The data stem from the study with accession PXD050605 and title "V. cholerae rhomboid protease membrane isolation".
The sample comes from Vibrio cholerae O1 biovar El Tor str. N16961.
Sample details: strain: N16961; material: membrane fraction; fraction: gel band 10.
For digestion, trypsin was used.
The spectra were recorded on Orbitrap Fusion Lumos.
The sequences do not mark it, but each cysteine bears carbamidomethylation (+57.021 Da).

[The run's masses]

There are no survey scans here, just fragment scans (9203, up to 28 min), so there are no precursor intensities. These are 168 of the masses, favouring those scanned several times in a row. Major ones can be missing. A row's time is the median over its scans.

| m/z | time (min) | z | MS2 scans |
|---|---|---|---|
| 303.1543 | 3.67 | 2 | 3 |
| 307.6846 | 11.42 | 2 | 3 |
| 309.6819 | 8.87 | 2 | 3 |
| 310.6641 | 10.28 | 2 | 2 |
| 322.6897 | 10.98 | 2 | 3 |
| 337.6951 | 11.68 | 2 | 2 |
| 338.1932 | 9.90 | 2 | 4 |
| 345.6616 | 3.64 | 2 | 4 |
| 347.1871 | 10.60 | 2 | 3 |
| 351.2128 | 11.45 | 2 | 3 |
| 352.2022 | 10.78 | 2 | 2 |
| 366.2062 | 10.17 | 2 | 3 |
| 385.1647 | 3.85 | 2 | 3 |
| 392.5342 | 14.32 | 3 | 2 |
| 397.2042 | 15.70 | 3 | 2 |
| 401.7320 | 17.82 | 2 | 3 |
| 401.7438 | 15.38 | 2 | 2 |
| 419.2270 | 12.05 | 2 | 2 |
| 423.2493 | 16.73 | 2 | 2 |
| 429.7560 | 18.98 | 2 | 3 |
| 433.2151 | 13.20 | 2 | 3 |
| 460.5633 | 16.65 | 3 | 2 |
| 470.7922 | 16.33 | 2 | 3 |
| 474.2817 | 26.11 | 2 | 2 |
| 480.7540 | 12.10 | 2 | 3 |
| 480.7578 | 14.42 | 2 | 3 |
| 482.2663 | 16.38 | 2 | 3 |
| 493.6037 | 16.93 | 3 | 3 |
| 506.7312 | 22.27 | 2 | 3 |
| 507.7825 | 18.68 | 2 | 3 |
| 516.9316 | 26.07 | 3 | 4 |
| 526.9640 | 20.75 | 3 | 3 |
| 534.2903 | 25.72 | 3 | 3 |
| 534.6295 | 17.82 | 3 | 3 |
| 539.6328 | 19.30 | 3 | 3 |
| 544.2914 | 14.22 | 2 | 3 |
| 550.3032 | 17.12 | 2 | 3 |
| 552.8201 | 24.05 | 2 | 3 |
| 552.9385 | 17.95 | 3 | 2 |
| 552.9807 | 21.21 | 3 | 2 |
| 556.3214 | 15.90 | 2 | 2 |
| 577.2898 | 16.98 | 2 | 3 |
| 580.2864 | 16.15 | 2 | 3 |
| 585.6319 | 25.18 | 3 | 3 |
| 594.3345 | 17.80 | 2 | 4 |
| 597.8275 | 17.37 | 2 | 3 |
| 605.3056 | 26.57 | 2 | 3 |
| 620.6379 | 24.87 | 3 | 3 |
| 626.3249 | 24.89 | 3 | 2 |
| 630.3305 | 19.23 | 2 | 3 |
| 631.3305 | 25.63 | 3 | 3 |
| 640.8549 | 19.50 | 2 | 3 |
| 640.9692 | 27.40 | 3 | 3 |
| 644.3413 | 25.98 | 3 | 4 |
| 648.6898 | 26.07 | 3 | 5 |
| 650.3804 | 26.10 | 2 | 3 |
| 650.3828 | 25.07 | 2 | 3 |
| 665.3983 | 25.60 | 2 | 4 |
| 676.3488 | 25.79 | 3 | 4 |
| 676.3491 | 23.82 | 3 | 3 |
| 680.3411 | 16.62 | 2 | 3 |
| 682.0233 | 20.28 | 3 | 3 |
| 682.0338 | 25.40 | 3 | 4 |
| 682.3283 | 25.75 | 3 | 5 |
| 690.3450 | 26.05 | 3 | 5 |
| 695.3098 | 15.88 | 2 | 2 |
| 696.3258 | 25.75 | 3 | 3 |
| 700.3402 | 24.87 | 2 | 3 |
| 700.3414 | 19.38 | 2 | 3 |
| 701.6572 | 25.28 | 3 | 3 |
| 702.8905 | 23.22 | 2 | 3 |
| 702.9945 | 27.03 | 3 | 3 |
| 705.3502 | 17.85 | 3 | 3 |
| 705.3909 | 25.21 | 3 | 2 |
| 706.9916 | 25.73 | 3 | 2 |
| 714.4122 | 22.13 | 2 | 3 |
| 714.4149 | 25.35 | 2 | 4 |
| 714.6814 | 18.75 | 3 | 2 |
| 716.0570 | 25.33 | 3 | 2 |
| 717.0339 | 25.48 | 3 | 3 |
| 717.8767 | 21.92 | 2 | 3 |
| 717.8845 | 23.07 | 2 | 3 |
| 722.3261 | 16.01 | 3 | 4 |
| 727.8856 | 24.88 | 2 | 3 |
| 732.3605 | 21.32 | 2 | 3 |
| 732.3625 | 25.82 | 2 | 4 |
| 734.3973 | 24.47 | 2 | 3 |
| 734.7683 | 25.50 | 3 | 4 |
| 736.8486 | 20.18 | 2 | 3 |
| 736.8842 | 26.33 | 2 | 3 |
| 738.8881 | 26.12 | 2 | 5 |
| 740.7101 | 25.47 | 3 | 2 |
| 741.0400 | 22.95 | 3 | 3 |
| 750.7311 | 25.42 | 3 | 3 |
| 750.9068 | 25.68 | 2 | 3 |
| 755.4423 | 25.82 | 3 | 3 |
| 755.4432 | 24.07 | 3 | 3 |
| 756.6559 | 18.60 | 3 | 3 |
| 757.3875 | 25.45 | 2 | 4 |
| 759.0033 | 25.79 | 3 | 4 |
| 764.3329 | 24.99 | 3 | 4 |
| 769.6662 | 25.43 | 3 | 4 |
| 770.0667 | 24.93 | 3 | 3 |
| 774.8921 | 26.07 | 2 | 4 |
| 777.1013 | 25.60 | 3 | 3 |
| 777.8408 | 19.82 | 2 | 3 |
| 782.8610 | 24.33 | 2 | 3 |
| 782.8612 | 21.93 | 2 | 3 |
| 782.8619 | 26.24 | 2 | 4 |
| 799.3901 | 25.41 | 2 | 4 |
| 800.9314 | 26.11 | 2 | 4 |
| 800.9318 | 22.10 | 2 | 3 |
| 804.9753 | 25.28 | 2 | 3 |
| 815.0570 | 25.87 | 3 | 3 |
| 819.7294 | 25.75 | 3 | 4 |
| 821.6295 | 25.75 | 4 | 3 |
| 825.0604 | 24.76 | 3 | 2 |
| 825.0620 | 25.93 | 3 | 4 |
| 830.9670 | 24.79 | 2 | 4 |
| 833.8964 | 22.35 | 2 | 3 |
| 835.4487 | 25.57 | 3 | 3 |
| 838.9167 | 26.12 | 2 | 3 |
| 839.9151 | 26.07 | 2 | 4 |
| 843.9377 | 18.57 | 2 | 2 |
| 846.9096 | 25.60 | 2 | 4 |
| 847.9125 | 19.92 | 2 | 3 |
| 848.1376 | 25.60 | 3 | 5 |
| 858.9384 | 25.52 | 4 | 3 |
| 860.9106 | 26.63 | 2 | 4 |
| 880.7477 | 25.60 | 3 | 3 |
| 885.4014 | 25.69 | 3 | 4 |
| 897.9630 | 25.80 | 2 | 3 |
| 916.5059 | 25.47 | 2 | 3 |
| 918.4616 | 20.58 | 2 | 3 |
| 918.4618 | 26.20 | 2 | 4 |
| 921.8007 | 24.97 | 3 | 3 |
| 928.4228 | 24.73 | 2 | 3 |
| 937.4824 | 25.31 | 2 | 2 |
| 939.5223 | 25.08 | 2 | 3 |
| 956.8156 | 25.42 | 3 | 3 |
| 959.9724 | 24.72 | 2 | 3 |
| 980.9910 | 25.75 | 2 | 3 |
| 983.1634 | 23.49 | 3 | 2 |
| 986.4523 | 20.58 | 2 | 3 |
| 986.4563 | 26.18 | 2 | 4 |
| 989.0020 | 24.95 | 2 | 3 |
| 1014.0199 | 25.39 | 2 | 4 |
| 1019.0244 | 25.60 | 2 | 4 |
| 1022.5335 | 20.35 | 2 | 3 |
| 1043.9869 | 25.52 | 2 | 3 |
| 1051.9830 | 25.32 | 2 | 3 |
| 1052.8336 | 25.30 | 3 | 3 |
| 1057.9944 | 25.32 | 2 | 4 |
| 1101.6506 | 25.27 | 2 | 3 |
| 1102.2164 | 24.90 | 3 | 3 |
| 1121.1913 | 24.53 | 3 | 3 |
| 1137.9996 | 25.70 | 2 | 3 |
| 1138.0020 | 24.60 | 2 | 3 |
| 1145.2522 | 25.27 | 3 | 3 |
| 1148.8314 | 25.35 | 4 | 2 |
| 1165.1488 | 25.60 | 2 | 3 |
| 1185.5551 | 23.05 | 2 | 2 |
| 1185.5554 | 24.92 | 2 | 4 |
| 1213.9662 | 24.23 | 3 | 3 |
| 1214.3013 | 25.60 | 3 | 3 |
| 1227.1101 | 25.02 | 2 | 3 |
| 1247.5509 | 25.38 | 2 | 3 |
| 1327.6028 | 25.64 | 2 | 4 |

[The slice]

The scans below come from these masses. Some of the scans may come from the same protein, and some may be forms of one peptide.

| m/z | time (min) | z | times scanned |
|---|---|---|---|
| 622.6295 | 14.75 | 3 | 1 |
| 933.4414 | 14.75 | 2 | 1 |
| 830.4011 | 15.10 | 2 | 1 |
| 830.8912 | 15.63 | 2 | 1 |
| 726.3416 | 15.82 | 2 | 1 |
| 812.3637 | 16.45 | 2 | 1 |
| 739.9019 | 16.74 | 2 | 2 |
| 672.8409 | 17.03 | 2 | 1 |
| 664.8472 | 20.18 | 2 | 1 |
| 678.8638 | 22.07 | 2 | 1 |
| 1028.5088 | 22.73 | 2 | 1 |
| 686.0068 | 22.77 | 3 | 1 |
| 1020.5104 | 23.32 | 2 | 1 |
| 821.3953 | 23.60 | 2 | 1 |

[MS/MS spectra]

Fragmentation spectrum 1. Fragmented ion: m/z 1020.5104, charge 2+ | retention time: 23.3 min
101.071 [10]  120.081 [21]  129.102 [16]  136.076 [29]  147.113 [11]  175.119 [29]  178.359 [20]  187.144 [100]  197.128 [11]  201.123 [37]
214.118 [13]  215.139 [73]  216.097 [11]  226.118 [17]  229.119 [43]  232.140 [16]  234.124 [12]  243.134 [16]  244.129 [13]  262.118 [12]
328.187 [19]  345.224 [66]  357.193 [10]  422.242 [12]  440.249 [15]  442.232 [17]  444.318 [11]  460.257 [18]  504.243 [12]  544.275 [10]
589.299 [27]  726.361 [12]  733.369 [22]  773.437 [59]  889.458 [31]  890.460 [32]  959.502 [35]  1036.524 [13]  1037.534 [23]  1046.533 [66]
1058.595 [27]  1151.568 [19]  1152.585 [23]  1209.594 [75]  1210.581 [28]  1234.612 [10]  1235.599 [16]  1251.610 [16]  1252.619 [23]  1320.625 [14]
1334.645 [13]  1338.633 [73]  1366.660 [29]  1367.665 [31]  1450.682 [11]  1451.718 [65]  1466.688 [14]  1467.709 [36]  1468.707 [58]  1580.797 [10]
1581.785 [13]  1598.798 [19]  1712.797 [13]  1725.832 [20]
Suggested sequence: DLVNFLEYSGEPMKLER (very high)
From: Ubiquinol--cytochrome c reductase, cytochrome c1 (VC_0575, Q9KUE6)
Fragment assignments:
* 120.081 = immonium F
* 136.076 = immonium Y
* 175.119 = y1+
* 201.123 = a2+
* 214.118 = internal VN
* 215.139 = internal LE-CO
* 229.119 = b2+
* 234.124 = internal NF-CO
* 243.134 = internal LE
* 262.118 = internal NF
* 328.187 = b3+
* 357.193 = internal PMK
* 442.232 = b4+
* 504.243 = internal NFLE
* 589.299 = b5+
* 726.361 = y12++
* 773.437 = y6+
* 959.502 = y8+
* 1046.533 = y9+
* 1209.594 = y10+
* 1320.625 = y11-H2O+
* 1338.633 = y11+
* 1451.718 = y12+
* 1580.797 = y13-H2O+
* 1581.785 = y13-NH3+
* 1598.798 = y13+

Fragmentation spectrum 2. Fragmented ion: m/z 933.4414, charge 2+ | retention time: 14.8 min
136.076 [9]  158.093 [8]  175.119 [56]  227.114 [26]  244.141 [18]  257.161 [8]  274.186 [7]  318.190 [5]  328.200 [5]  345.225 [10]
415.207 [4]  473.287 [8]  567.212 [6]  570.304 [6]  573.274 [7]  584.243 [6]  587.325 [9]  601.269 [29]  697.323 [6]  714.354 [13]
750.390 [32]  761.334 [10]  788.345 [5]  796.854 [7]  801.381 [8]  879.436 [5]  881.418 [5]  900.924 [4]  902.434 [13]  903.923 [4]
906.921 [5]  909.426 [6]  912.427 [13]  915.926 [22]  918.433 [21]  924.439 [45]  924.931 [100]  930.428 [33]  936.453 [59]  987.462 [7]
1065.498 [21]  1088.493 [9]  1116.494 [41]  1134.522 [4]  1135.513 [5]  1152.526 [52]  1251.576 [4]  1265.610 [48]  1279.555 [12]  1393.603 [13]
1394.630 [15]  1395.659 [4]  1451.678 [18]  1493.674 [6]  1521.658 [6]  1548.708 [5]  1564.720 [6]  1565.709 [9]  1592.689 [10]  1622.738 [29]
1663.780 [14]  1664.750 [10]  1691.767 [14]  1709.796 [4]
Suggested sequence: SRGNGELSEGEYNQAVR (very high)
From: Ubiquinol--cytochrome c reductase, cytochrome c1 (VC_0575, Q9KUE6)
Fragment assignments:
* 136.076 = immonium Y
* 158.093 = y1-NH3+
* 175.119 = y1+
* 227.114 = b2-NH3+
* 244.141 = b2+
* 257.161 = y2-NH3+
* 274.186 = y2+
* 328.200 = y3-NH3+
* 345.225 = y3+
* 415.207 = b4+
* 473.287 = y4+
* 570.304 = y5-NH3+
* 573.274 = a6+
* 584.243 = b6-NH3+
* 587.325 = y5+
* 601.269 = b6+
* 697.323 = b7-NH3+
* 714.354 = b7+
* 750.390 = y6+
* 761.334 = b14++
* 788.345 = b15-NH3++
* 796.854 = b15++
* 801.381 = b8+
* 879.436 = y7+
* 881.418 = y16-NH3++
* 902.434 = a9+
* 912.427 = b9-H2O+
* 918.433 = y8-H2O+
* 924.439 = parent-H2O++
* 924.931 = parent-NH3++
* 930.428 = b9+
* 936.453 = y8+
* 987.462 = b10+
* 1065.498 = y9+
* 1088.493 = a11+
* 1116.494 = b11+
* 1134.522 = y10-H2O+
* 1135.513 = y10-NH3+
* 1152.526 = y10+
* 1265.610 = y11+
* 1279.555 = b12+
* 1393.603 = b13+
* 1451.678 = y13+
* 1521.658 = b14+
* 1548.708 = y14-NH3+
* 1565.709 = y14+
* 1592.689 = b15+
* 1622.738 = y15+
* 1663.780 = a16+
* 1691.767 = b16+

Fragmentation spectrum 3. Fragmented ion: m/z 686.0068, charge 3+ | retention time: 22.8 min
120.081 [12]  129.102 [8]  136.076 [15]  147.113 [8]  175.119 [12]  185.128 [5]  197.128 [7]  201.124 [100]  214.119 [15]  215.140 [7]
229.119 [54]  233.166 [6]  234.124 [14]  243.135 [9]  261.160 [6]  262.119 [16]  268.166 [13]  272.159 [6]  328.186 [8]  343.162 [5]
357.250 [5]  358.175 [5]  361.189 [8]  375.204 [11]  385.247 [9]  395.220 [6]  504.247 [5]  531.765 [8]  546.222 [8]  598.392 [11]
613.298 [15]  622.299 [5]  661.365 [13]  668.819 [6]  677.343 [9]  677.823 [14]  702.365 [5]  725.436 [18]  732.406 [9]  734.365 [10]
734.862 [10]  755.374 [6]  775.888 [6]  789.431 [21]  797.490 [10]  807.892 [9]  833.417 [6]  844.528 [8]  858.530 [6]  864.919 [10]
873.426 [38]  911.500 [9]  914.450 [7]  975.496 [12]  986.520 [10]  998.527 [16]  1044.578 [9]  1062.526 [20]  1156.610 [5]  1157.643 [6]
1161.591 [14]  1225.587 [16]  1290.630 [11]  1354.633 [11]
Relative to scan 1, this peptide measures about 15.99 Da heavier. Recurring here: that scan's b2+, b3+ and y1+. Shifted by that mass: scan 1's y6+ to 789.431, y8+ to 975.496, y9+ to 1062.526, y10+ to 1225.587, y11+ to 1354.633.
Suggested sequence: DLVNFLEYSGEPM(+15.99)KLER (very high)
From: Ubiquinol--cytochrome c reductase, cytochrome c1 (VC_0575, Q9KUE6)
Fragment assignments:
* 120.081 = immonium F
* 136.076 = immonium Y
* 175.119 = y1+
* 201.124 = a2+
* 214.119 = internal VN
* 215.140 = internal LE-CO
* 229.119 = b2+
* 233.166 = internal FL-CO
* 234.124 = internal NF-CO
* 243.135 = internal LE
* 261.160 = internal FL
* 262.119 = internal NF
* 328.186 = b3+
* 361.189 = internal VNF
* 375.204 = internal NFL
* 395.220 = y6++
* 504.247 = internal NFLE
* 531.765 = y9++
* 613.298 = y10++
* 668.819 = y11-H2O++
* 677.823 = y11++
* 702.365 = y12-CH4SO++
* 725.436 = y6-CH4SO+
* 734.365 = y12++
* 734.862 = y12++ 13C
* 789.431 = y6+
* 807.892 = y13++
* 864.919 = y14++
* 911.500 = y8-CH4SO+
* 914.450 = y15++
* 975.496 = y8+
* 998.527 = y9-CH4SO+
* 1062.526 = y9+
* 1161.591 = y10-CH4SO+
* 1225.587 = y10+
* 1290.630 = y11-CH4SO+
* 1354.633 = y11+

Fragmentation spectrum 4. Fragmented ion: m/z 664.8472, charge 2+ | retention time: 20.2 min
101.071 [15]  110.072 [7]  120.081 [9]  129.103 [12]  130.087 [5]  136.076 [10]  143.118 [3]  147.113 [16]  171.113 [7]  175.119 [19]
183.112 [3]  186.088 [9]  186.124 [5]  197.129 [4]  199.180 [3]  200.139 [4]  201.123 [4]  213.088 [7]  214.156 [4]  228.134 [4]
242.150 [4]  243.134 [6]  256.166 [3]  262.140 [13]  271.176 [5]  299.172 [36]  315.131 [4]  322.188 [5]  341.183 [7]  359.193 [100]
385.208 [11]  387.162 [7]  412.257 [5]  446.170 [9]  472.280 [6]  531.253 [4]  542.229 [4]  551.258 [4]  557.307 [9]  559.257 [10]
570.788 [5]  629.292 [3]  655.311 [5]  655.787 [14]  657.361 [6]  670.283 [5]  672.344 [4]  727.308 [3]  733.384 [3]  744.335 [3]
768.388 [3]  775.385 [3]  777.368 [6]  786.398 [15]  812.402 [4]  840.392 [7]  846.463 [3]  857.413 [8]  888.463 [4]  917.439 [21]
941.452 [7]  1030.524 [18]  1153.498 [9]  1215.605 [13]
Suggested sequence: IGQLMENAIPDK (very high)
From: Ubiquinol--cytochrome c reductase, cytochrome c1 (VC_0575, Q9KUE6)
Fragment assignments:
* 101.071 = immonium Q
* 129.103 = y1-H2O+
* 130.087 = y1-NH3+
* 143.118 = a2+
* 147.113 = y1+
* 171.113 = b2+
* 186.088 = internal GQ
* 213.088 = internal PD
* 214.156 = internal QL-CO
* 242.150 = internal QL
* 262.140 = y2+
* 271.176 = a3+
* 299.172 = b3+
* 315.131 = internal ENA
* 341.183 = y3-H2O+
* 359.193 = y3+
* 412.257 = b4+
* 446.170 = internal MENA
* 472.280 = y4+
* 570.788 = y10-H2O++
* 655.311 = b6-NH3+
* 657.361 = y6+
* 672.344 = b6+
* 768.388 = y7-H2O+
* 786.398 = y7+
* 840.392 = b8-NH3+
* 857.413 = b8+
* 917.439 = y8+
* 1030.524 = y9+
* 1215.605 = y11+

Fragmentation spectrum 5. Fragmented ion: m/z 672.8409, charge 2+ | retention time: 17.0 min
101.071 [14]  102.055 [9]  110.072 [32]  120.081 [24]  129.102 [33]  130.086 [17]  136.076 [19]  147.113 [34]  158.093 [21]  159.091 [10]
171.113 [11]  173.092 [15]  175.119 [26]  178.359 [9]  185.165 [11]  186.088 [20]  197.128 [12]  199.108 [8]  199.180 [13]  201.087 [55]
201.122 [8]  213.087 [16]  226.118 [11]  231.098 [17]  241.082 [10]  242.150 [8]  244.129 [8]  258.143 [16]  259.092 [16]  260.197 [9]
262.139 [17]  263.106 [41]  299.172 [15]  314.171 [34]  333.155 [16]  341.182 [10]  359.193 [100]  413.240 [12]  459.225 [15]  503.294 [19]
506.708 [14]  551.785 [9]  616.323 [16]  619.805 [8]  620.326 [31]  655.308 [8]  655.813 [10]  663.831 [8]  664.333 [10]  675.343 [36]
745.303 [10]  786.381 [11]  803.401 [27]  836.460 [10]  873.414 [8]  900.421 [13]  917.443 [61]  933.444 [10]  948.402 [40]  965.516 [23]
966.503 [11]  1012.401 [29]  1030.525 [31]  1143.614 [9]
Against scan 4, this peptide measures about 15.99 Da heavier. Shared peaks include scan 4's b2+, b3+, y1+, y2+ and y3+. Moved by the same mass: scan 4's b8+ to 873.414, y8+ to 933.444.
Suggested sequence: IGQLM(+15.99)ENAIPDK (high)
From: Ubiquinol--cytochrome c reductase, cytochrome c1 (VC_0575, Q9KUE6)
Fragment assignments:
* 101.071 = immonium Q
* 102.055 = immonium E
* 129.102 = y1-H2O+
* 130.086 = y1-NH3+
* 147.113 = y1+
* 171.113 = b2+
* 244.129 = y2-H2O+
* 262.139 = y2+
* 299.172 = b3+
* 341.182 = y3-H2O+
* 359.193 = y3+
* 664.333 = parent-NH3++
* 873.414 = b8+
* 933.444 = y8+

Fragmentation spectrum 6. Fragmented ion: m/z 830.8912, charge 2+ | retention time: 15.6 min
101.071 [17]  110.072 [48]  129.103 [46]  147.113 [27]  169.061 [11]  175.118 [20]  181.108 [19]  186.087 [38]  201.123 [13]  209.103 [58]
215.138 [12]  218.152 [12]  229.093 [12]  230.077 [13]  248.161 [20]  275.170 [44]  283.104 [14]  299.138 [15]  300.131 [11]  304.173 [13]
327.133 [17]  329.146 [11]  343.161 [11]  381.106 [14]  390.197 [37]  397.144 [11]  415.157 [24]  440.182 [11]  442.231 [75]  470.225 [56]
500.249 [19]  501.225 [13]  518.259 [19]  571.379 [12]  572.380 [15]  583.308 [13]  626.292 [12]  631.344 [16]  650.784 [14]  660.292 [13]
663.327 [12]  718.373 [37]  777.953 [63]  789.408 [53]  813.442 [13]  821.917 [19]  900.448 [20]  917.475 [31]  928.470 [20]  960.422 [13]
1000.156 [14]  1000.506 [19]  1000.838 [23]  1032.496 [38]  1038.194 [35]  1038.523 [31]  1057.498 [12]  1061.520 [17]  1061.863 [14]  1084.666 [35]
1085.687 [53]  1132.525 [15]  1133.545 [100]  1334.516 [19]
Suggested sequence: ANNDLTDQASLQN(+0.98)GAK (very high)
From: Ubiquinol--cytochrome c reductase, cytochrome c1 (VC_0575, Q9KUE6)
Fragment assignments:
* 101.071 = immonium Q
* 129.103 = y1-H2O+
* 147.113 = y1+
* 169.061 = b2-NH3+
* 186.087 = b2+
* 201.123 = y2-NH3+
* 218.152 = y2+
* 275.170 = y3+
* 283.104 = b3-NH3+
* 300.131 = b3+
* 343.161 = internal NDL
* 390.197 = y4+
* 397.144 = b4-H2O+
* 415.157 = b4+
* 501.225 = y5-NH3+
* 518.259 = y5+
* 631.344 = y6+
* 718.373 = y7+
* 789.408 = y8+
* 900.448 = y9-NH3+
* 917.475 = y9+
* 1032.496 = y10+
* 1133.545 = y11+

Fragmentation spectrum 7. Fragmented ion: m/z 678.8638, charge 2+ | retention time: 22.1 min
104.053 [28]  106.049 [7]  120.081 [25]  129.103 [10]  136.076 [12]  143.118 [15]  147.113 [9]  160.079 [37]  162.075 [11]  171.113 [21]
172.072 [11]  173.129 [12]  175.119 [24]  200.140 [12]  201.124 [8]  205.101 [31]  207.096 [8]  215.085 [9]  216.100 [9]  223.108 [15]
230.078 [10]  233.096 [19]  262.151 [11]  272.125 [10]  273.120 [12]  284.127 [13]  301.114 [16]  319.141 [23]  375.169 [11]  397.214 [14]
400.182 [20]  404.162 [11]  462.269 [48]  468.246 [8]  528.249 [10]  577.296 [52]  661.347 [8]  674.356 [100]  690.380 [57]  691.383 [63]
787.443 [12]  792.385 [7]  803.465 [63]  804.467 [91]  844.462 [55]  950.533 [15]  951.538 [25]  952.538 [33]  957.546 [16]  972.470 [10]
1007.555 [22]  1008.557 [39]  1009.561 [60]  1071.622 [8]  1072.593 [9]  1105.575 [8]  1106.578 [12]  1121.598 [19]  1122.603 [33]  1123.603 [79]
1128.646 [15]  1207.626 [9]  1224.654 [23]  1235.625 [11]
Suggested sequence: VANDLGIPADLMK (very high)
From: Ubiquinol--cytochrome c reductase, cytochrome c1 (VC_0575, Q9KUE6)
Fragment assignments:
* 104.053 = immonium M
* 129.103 = y1-H2O+
* 143.118 = a2+
* 147.113 = y1+
* 171.113 = b2+
* 284.127 = internal PAD
* 301.114 = internal AND
* 400.182 = b4+
* 528.249 = internal PADLM
* 674.356 = y6+
* 787.443 = y7+
* 844.462 = y8+
* 957.546 = y9+
Another precursor seems to contribute: MTNGFLIDSISR (2+), giving y1+ 175.119, b2+ 233.096, y2+ 262.151, b4+ 404.162, y4+ 462.269, y5+ 577.296, y6+ 690.380, y7+ 803.465, y8+ 950.533, y9+ 1007.555, y10+ 1121.598

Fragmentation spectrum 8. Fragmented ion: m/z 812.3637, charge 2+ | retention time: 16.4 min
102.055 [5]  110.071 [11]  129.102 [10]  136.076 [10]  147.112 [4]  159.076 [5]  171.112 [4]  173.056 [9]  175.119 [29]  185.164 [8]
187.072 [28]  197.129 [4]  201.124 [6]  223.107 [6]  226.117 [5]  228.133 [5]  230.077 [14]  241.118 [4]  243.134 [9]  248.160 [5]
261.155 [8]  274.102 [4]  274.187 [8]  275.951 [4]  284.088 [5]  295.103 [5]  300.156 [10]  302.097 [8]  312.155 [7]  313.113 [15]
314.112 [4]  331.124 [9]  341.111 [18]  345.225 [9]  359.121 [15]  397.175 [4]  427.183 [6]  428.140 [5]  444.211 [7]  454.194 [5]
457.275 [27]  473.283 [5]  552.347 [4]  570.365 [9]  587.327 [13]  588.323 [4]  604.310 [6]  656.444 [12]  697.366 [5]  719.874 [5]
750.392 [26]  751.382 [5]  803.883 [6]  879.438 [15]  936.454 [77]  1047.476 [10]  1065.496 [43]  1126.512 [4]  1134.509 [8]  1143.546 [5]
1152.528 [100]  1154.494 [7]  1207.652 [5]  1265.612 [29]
Relative to scan 2, the neutral mass is about 242.16 Da lighter. Shared peaks include that scan's y4+, y5+, y6+, y7+, y8+, y9+, y10+ and y11+. Moved by the same mass: scan 2's b4+ to 173.056 (b2+ here), b6+ to 359.121 (b4+ here).
Suggested sequence: GN(+0.98)GELSEGEYNQAVR (very high)
From: Ubiquinol--cytochrome c reductase, cytochrome c1 (VC_0575, Q9KUE6)
Fragment assignments:
* 102.055 = immonium E
* 136.076 = immonium Y
* 159.076 = internal GE-CO
* 171.112 = internal AV
* 173.056 = b2+
* 175.119 = y1+
* 187.072 = internal GE
* 201.124 = internal LS
* 230.077 = b3+
* 243.134 = internal EL
* 274.102 = internal SEG
* 274.187 = y2+
* 284.088 = internal N(+0.98)GE-H2O
* 300.156 = internal GEL
* 302.097 = internal N(+0.98)GE
* 331.124 = a4+
* 341.111 = b4-H2O+
* 345.225 = y3+
* 359.121 = b4+
* 454.194 = b5-H2O+
* 473.283 = y4+
* 587.327 = y5+
* 750.392 = y6+
* 879.438 = y7+
* 936.454 = y8+
* 1047.476 = y9-H2O+
* 1065.496 = y9+
* 1134.509 = y10-H2O+
* 1152.528 = y10+
* 1265.612 = y11+

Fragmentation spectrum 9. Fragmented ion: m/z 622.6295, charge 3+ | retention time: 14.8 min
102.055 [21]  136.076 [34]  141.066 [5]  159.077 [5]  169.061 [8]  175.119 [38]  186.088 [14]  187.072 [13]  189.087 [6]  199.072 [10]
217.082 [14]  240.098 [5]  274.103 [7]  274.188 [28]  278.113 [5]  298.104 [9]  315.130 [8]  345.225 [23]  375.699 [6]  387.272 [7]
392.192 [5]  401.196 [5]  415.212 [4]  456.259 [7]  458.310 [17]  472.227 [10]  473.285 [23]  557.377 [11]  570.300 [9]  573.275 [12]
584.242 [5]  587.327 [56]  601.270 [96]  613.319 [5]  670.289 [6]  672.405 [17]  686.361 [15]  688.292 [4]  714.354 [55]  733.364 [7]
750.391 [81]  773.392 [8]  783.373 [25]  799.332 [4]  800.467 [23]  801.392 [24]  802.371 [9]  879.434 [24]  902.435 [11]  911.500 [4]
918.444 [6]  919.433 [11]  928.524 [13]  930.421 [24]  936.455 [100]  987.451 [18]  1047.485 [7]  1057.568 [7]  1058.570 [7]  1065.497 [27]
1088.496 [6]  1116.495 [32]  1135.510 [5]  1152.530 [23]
Same neutral mass as scan 2, in a different charge state and at about the same time. The peaks in common include that scan's y3+, y4+, y5+, y6+, y7+, y8+, y9+ and y10+.
Suggested sequence: SRGNGELSEGEYNQAVR (very high)
From: Ubiquinol--cytochrome c reductase, cytochrome c1 (VC_0575, Q9KUE6)
Fragment assignments:
* 102.055 = immonium E
* 136.076 = immonium Y
* 159.077 = internal GE-CO
* 169.061 = internal GE-H2O
* 175.119 = y1+
* 187.072 = internal GE
* 189.087 = internal SE-CO
* 199.072 = internal SE-H2O
* 217.082 = internal SE
* 274.103 = internal SEG
* 274.188 = y2+
* 278.113 = internal YN
* 345.225 = y3+
* 375.699 = y6++
* 392.192 = b8-H2O++
* 401.196 = b8++
* 456.259 = y4-NH3+
* 472.227 = b5+
* 473.285 = y4+
* 570.300 = y5-NH3+
* 573.275 = a6+
* 584.242 = b6-NH3+
* 587.327 = y5+
* 601.270 = b6+
* 686.361 = a7+
* 688.292 = b13-H2O++
* 714.354 = b7+
* 733.364 = y6-NH3+
* 750.391 = y6+
* 773.392 = a8+
* 801.392 = b8+
* 879.434 = y7+
* 902.435 = a9+
* 918.444 = y8-H2O+
* 919.433 = y8-NH3+
* 930.421 = b9+
* 936.455 = y8+
* 987.451 = b10+
* 1047.485 = y9-H2O+
* 1065.497 = y9+
* 1088.496 = a11+
* 1116.495 = b11+
* 1135.510 = y10-NH3+
* 1152.530 = y10+
Another precursor seems to contribute: ANEQQDVAIVR (2+), giving b2+ 186.088, b3+ 315.130, y3+ 387.272, y4+ 458.310, y5+ 557.377, y6+ 672.405, y7+ 800.467, y8+ 928.524, y9+ 1057.568

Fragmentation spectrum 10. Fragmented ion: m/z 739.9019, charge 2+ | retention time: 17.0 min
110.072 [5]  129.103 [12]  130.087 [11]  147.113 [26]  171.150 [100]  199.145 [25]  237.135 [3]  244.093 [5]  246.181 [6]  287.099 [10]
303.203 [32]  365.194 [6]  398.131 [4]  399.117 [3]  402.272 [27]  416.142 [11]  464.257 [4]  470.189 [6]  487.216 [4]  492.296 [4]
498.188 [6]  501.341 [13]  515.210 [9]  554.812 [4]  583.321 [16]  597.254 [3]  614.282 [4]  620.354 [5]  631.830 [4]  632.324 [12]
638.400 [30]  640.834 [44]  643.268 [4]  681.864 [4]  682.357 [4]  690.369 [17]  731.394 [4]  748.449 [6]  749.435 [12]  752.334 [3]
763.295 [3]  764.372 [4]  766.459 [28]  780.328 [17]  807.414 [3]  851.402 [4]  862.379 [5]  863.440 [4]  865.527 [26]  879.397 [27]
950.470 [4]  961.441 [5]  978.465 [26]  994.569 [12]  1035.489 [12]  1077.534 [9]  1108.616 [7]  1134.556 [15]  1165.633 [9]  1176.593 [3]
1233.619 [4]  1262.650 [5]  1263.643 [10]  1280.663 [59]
Suggested sequence: VVDGNEVQHVVGVK (very high)
From: Ubiquinol--cytochrome c reductase, cytochrome c1 (VC_0575, Q9KUE6)
Fragment assignments:
* 110.072 = immonium H
* 129.103 = y1-H2O+
* 130.087 = y1-NH3+
* 147.113 = y1+
* 171.150 = a2+
* 199.145 = b2+
* 237.135 = internal HV
* 244.093 = internal NE
* 246.181 = y2+
* 287.099 = internal DGN
* 303.203 = y3+
* 365.194 = internal VQH
* 402.272 = y4+
* 416.142 = internal DGNE
* 501.341 = y5+
* 554.812 = y10++
* 583.321 = y11++
* 597.254 = b6-NH3+
* 614.282 = b6+
* 631.830 = y12-H2O++
* 632.324 = y12-NH3++
* 638.400 = y6+
* 640.834 = y12++
* 690.369 = y13++
* 731.394 = parent-NH3++
* 749.435 = y7-NH3+
* 766.459 = y7+
* 865.527 = y8+
* 950.470 = a9+
* 961.441 = b9-NH3+
* 978.465 = b9+
* 994.569 = y9+
* 1077.534 = b10+
* 1108.616 = y10+
* 1165.633 = y11+
* 1176.593 = b11+
* 1233.619 = b12+
* 1262.650 = y12-H2O+
* 1263.643 = y12-NH3+
* 1280.663 = y12+

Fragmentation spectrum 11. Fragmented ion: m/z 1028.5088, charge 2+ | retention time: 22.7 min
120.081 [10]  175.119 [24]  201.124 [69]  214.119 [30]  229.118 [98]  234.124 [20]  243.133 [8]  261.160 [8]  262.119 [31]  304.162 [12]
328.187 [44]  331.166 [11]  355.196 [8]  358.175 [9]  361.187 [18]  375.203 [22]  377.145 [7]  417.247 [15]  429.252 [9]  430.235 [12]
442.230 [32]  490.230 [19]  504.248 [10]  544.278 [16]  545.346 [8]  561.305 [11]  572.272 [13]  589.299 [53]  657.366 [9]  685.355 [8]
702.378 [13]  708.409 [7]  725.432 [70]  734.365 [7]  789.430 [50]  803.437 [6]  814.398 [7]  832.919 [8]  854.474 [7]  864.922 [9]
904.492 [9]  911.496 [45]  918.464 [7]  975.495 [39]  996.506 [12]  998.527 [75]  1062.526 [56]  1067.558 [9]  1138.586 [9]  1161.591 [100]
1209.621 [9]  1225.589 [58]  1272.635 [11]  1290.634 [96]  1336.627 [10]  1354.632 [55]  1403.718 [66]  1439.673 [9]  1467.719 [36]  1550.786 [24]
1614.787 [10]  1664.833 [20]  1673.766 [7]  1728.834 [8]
Same neutral mass as scan 3, at another charge and at about the same time. Recurring here: scan 3's y1+, y6+, y8+, y9+, y10+, y11+, y12++ and y14++.
Suggested sequence: DLVNFLEYSGEPM(+15.99)KLER (very high)
From: Ubiquinol--cytochrome c reductase, cytochrome c1 (VC_0575, Q9KUE6)
Fragment assignments:
* 120.081 = immonium F
* 175.119 = y1+
* 201.124 = a2+
* 214.119 = internal VN
* 229.118 = b2+
* 234.124 = internal NF-CO
* 243.133 = internal LE
* 261.160 = internal FL
* 262.119 = internal NF
* 304.162 = y2+
* 328.187 = b3+
* 361.187 = internal VNF
* 375.203 = internal NFL
* 417.247 = y3+
* 442.230 = b4+
* 504.248 = internal NFLE
* 545.346 = y4+
* 561.305 = a5+
* 572.272 = b5-NH3+
* 589.299 = b5+
* 685.355 = b6-NH3+
* 702.378 = b6+
* 725.432 = y6-CH4SO+
* 734.365 = y12++
* 789.430 = y6+
* 814.398 = b7-NH3+
* 832.919 = y14-CH4SO++
* 854.474 = y7-CH4SO+
* 864.922 = y14++
* 911.496 = y8-CH4SO+
* 918.464 = y7+
* 975.495 = y8+
* 996.506 = parent-CH4SO++
* 998.527 = y9-CH4SO+
* 1062.526 = y9+
* 1161.591 = y10-CH4SO+
* 1225.589 = y10+
* 1290.634 = y11-CH4SO+
* 1336.627 = y11-H2O+
* 1354.632 = y11+
* 1403.718 = y12-CH4SO+
* 1467.719 = y12+
* 1550.786 = y13-CH4SO+
* 1614.787 = y13+
* 1664.833 = y14-CH4SO+
* 1728.834 = y14+

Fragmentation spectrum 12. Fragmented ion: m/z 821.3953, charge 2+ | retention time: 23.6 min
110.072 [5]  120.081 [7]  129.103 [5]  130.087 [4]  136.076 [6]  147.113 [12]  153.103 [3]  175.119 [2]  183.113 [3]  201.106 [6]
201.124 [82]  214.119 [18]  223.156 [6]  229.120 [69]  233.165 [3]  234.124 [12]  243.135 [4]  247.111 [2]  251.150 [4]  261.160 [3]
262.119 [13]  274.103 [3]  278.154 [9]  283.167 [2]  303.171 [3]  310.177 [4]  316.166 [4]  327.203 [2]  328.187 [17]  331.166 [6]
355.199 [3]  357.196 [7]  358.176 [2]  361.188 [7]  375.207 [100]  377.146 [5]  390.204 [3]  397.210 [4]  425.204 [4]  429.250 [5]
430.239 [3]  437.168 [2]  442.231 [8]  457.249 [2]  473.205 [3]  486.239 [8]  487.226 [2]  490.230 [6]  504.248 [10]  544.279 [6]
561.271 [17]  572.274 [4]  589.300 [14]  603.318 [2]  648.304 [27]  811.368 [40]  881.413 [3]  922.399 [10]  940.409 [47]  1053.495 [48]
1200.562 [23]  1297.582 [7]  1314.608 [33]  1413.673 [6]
Against scan 1, the neutral mass is about 398.23 Da lighter. The peaks in common include scan 1's b2+, b3+, b4+ and b5+. Moved by the same mass: scan 1's y6+ to 375.207 (y3+ here), y8+ to 561.271 (y5+ here), y9+ to 648.304 (y6+ here), y10+ to 811.368 (y7+ here), y11+ to 940.409 (y8+ here).
Suggested sequence: DLVNFLEYSGEPMK (very high)
From: Ubiquinol--cytochrome c reductase, cytochrome c1 (VC_0575, Q9KUE6)
Fragment assignments:
* 120.081 = immonium F
* 129.103 = y1-H2O+
* 130.087 = y1-NH3+
* 136.076 = immonium Y
* 147.113 = y1+
* 201.124 = a2+
* 214.119 = internal VN
* 229.120 = b2+
* 233.165 = internal FL-CO
* 234.124 = internal NF-CO
* 243.135 = internal LE
* 261.160 = internal FL
* 262.119 = internal NF
* 274.103 = internal SGE
* 278.154 = y2+
* 310.177 = b3-H2O+
* 327.203 = internal LVN
* 328.187 = b3+
* 357.196 = y3-H2O+
* 358.176 = y3-NH3+
* 361.188 = internal VNF
* 375.207 = y3+
* 390.204 = internal FLE
* 425.204 = b4-NH3+
* 437.168 = internal EYSG
* 442.231 = b4+
* 486.239 = y4-H2O+
* 487.226 = y4-NH3+
* 504.248 = y4+
* 561.271 = y5+
* 572.274 = b5-NH3+
* 589.300 = b5+
* 648.304 = y6+
* 811.368 = y7+
* 922.399 = y8-H2O+
* 940.409 = y8+
* 1053.495 = y9+
* 1200.562 = y10+
* 1297.582 = y11-NH3+
* 1314.608 = y11+
* 1413.673 = y12+

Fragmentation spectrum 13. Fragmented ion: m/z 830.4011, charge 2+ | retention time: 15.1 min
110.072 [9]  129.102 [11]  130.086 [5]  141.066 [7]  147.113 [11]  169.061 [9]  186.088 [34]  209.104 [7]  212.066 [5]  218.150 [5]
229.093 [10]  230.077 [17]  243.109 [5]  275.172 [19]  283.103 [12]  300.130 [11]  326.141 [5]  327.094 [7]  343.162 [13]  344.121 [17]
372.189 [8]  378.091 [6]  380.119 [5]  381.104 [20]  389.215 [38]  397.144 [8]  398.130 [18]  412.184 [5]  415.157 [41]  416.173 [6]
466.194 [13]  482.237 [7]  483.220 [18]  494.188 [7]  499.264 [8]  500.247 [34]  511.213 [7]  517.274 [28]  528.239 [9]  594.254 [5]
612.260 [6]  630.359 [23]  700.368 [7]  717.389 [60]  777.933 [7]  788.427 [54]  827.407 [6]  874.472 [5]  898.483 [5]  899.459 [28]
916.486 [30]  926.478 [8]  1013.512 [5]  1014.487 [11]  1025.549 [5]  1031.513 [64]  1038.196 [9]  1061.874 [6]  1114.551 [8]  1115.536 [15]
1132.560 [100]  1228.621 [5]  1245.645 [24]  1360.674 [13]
Relative to scan 6, this peptide measures about 0.98 Da lighter. The peaks in common include scan 6's b2+, b3+, b4+, y1+, y2+ and y3+. Shifted by that mass: that scan's y4+ to 389.215, y5+ to 517.274, y6+ to 630.359, y7+ to 717.389, y8+ to 788.427.
Suggested sequence: ANNDLTDQASLQNGAK (very high)
From: Ubiquinol--cytochrome c reductase, cytochrome c1 (VC_0575, Q9KUE6)
Fragment assignments:
* 129.102 = y1-H2O+
* 130.086 = y1-NH3+
* 147.113 = y1+
* 169.061 = b2-NH3+
* 186.088 = b2+
* 218.150 = y2+
* 229.093 = internal NN
* 230.077 = internal ND
* 243.109 = internal QN
* 275.172 = y3+
* 283.103 = b3-NH3+
* 300.130 = b3+
* 343.162 = internal NDL
* 344.121 = internal NND
* 372.189 = y4-NH3+
* 389.215 = y4+
* 397.144 = b4-H2O+
* 398.130 = b4-NH3+
* 415.157 = b4+
* 500.247 = y5-NH3+
* 511.213 = b5-NH3+
* 517.274 = y5+
* 528.239 = b5+
* 612.260 = b6-NH3+
* 630.359 = y6+
* 700.368 = y7-NH3+
* 717.389 = y7+
* 788.427 = y8+
* 898.483 = y9-H2O+
* 899.459 = y9-NH3+
* 916.486 = y9+
* 1014.487 = y10-NH3+
* 1031.513 = y10+
* 1114.551 = y11-H2O+
* 1115.536 = y11-NH3+
* 1132.560 = y11+
* 1228.621 = y12-NH3+
* 1245.645 = y12+
* 1360.674 = y13+

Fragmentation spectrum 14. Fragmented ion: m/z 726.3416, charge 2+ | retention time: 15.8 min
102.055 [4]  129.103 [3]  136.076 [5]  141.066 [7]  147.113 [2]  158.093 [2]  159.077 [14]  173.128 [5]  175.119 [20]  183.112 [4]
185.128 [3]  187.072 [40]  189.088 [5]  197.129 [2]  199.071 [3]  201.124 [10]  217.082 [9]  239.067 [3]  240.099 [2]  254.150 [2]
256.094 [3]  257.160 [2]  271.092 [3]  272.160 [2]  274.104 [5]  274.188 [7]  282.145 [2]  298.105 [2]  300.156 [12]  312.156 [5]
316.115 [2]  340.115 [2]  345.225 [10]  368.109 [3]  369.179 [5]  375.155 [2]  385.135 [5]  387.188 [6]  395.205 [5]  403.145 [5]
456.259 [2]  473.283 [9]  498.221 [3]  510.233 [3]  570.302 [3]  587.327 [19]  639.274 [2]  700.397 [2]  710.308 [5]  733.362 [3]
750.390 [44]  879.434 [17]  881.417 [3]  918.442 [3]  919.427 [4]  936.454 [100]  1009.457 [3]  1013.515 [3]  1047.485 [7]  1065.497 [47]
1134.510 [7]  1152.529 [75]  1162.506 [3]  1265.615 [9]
Against scan 9, the neutral mass is about 414.20 Da lighter. The peaks in common include scan 9's y3+, y4+, y5+, y6+, y7+, y8+, y9+ and y10+. Shifted by that mass: that scan's b6+ to 187.072 (b2+ here), b7+ to 300.156 (b3+ here), b8+ to 387.188 (b4+ here).
Suggested sequence: GELSEGEYNQAVR (very high)
From: Ubiquinol--cytochrome c reductase, cytochrome c1 (VC_0575, Q9KUE6)
Fragment assignments:
* 102.055 = immonium E
* 136.076 = immonium Y
* 158.093 = y1-NH3+
* 159.077 = a2+
* 173.128 = internal LS-CO
* 175.119 = y1+
* 183.112 = internal LS-H2O
* 187.072 = b2+
* 189.088 = internal SE-CO
* 199.071 = internal SE-H2O
* 201.124 = internal LS
* 217.082 = internal SE
* 256.094 = internal SEG-H2O
* 257.160 = y2-NH3+
* 272.160 = a3+
* 274.104 = internal SEG
* 274.188 = y2+
* 282.145 = b3-H2O+
* 298.105 = internal EGE-H2O
* 300.156 = b3+
* 316.115 = internal EGE
* 345.225 = y3+
* 369.179 = b4-H2O+
* 387.188 = b4+
* 403.145 = internal SEGE
* 456.259 = y4-NH3+
* 473.283 = y4+
* 498.221 = b5-H2O+
* 570.302 = y5-NH3+
* 587.327 = y5+
* 733.362 = y6-NH3+
* 750.390 = y6+
* 879.434 = y7+
* 918.442 = y8-H2O+
* 919.427 = y8-NH3+
* 936.454 = y8+
* 1047.485 = y9-H2O+
* 1065.497 = y9+
* 1134.510 = y10-H2O+
* 1152.529 = y10+
* 1265.615 = y11+

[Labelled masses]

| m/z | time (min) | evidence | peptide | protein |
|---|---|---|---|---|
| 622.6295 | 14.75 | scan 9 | SRGNGELSEGEYNQAVR | Ubiquinol--cytochrome c reductase, cytochrome c1 (Q9KUE6) |
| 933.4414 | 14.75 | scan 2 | SRGNGELSEGEYNQAVR | Ubiquinol--cytochrome c reductase, cytochrome c1 (Q9KUE6) |
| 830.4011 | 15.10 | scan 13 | ANNDLTDQASLQNGAK | Ubiquinol--cytochrome c reductase, cytochrome c1 (Q9KUE6) |
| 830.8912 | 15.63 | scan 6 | ANNDLTDQASLQN(+0.98)GAK | Ubiquinol--cytochrome c reductase, cytochrome c1 (Q9KUE6) |
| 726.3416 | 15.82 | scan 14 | GELSEGEYNQAVR | Ubiquinol--cytochrome c reductase, cytochrome c1 (Q9KUE6) |
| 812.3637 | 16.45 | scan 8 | GN(+0.98)GELSEGEYNQAVR | Ubiquinol--cytochrome c reductase, cytochrome c1 (Q9KUE6) |
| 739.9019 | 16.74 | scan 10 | VVDGNEVQHVVGVK | Ubiquinol--cytochrome c reductase, cytochrome c1 (Q9KUE6) |
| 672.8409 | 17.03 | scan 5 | IGQLM(+15.99)ENAIPDK | Ubiquinol--cytochrome c reductase, cytochrome c1 (Q9KUE6) |
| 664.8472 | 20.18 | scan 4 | IGQLMENAIPDK | Ubiquinol--cytochrome c reductase, cytochrome c1 (Q9KUE6) |
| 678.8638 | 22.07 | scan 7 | VANDLGIPADLMK | Ubiquinol--cytochrome c reductase, cytochrome c1 (Q9KUE6) |
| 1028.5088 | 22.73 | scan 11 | DLVNFLEYSGEPM(+15.99)KLER | Ubiquinol--cytochrome c reductase, cytochrome c1 (Q9KUE6) |
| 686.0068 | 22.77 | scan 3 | DLVNFLEYSGEPM(+15.99)KLER | Ubiquinol--cytochrome c reductase, cytochrome c1 (Q9KUE6) |
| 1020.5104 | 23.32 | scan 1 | DLVNFLEYSGEPMKLER | Ubiquinol--cytochrome c reductase, cytochrome c1 (Q9KUE6) |
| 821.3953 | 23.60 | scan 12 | DLVNFLEYSGEPMK | Ubiquinol--cytochrome c reductase, cytochrome c1 (Q9KUE6) |

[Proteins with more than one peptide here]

- Scans 1, 2, 3, 4, 5, 6, 7, 8, 9, 10, 11, 12, 13 and 14: 9 peptides of Ubiquinol--cytochrome c reductase, cytochrome c1 (VC_0575, Q9KUE6). These scans cover residues 28-43, 63-75, 86-97 and 168-215 of its 245 residues.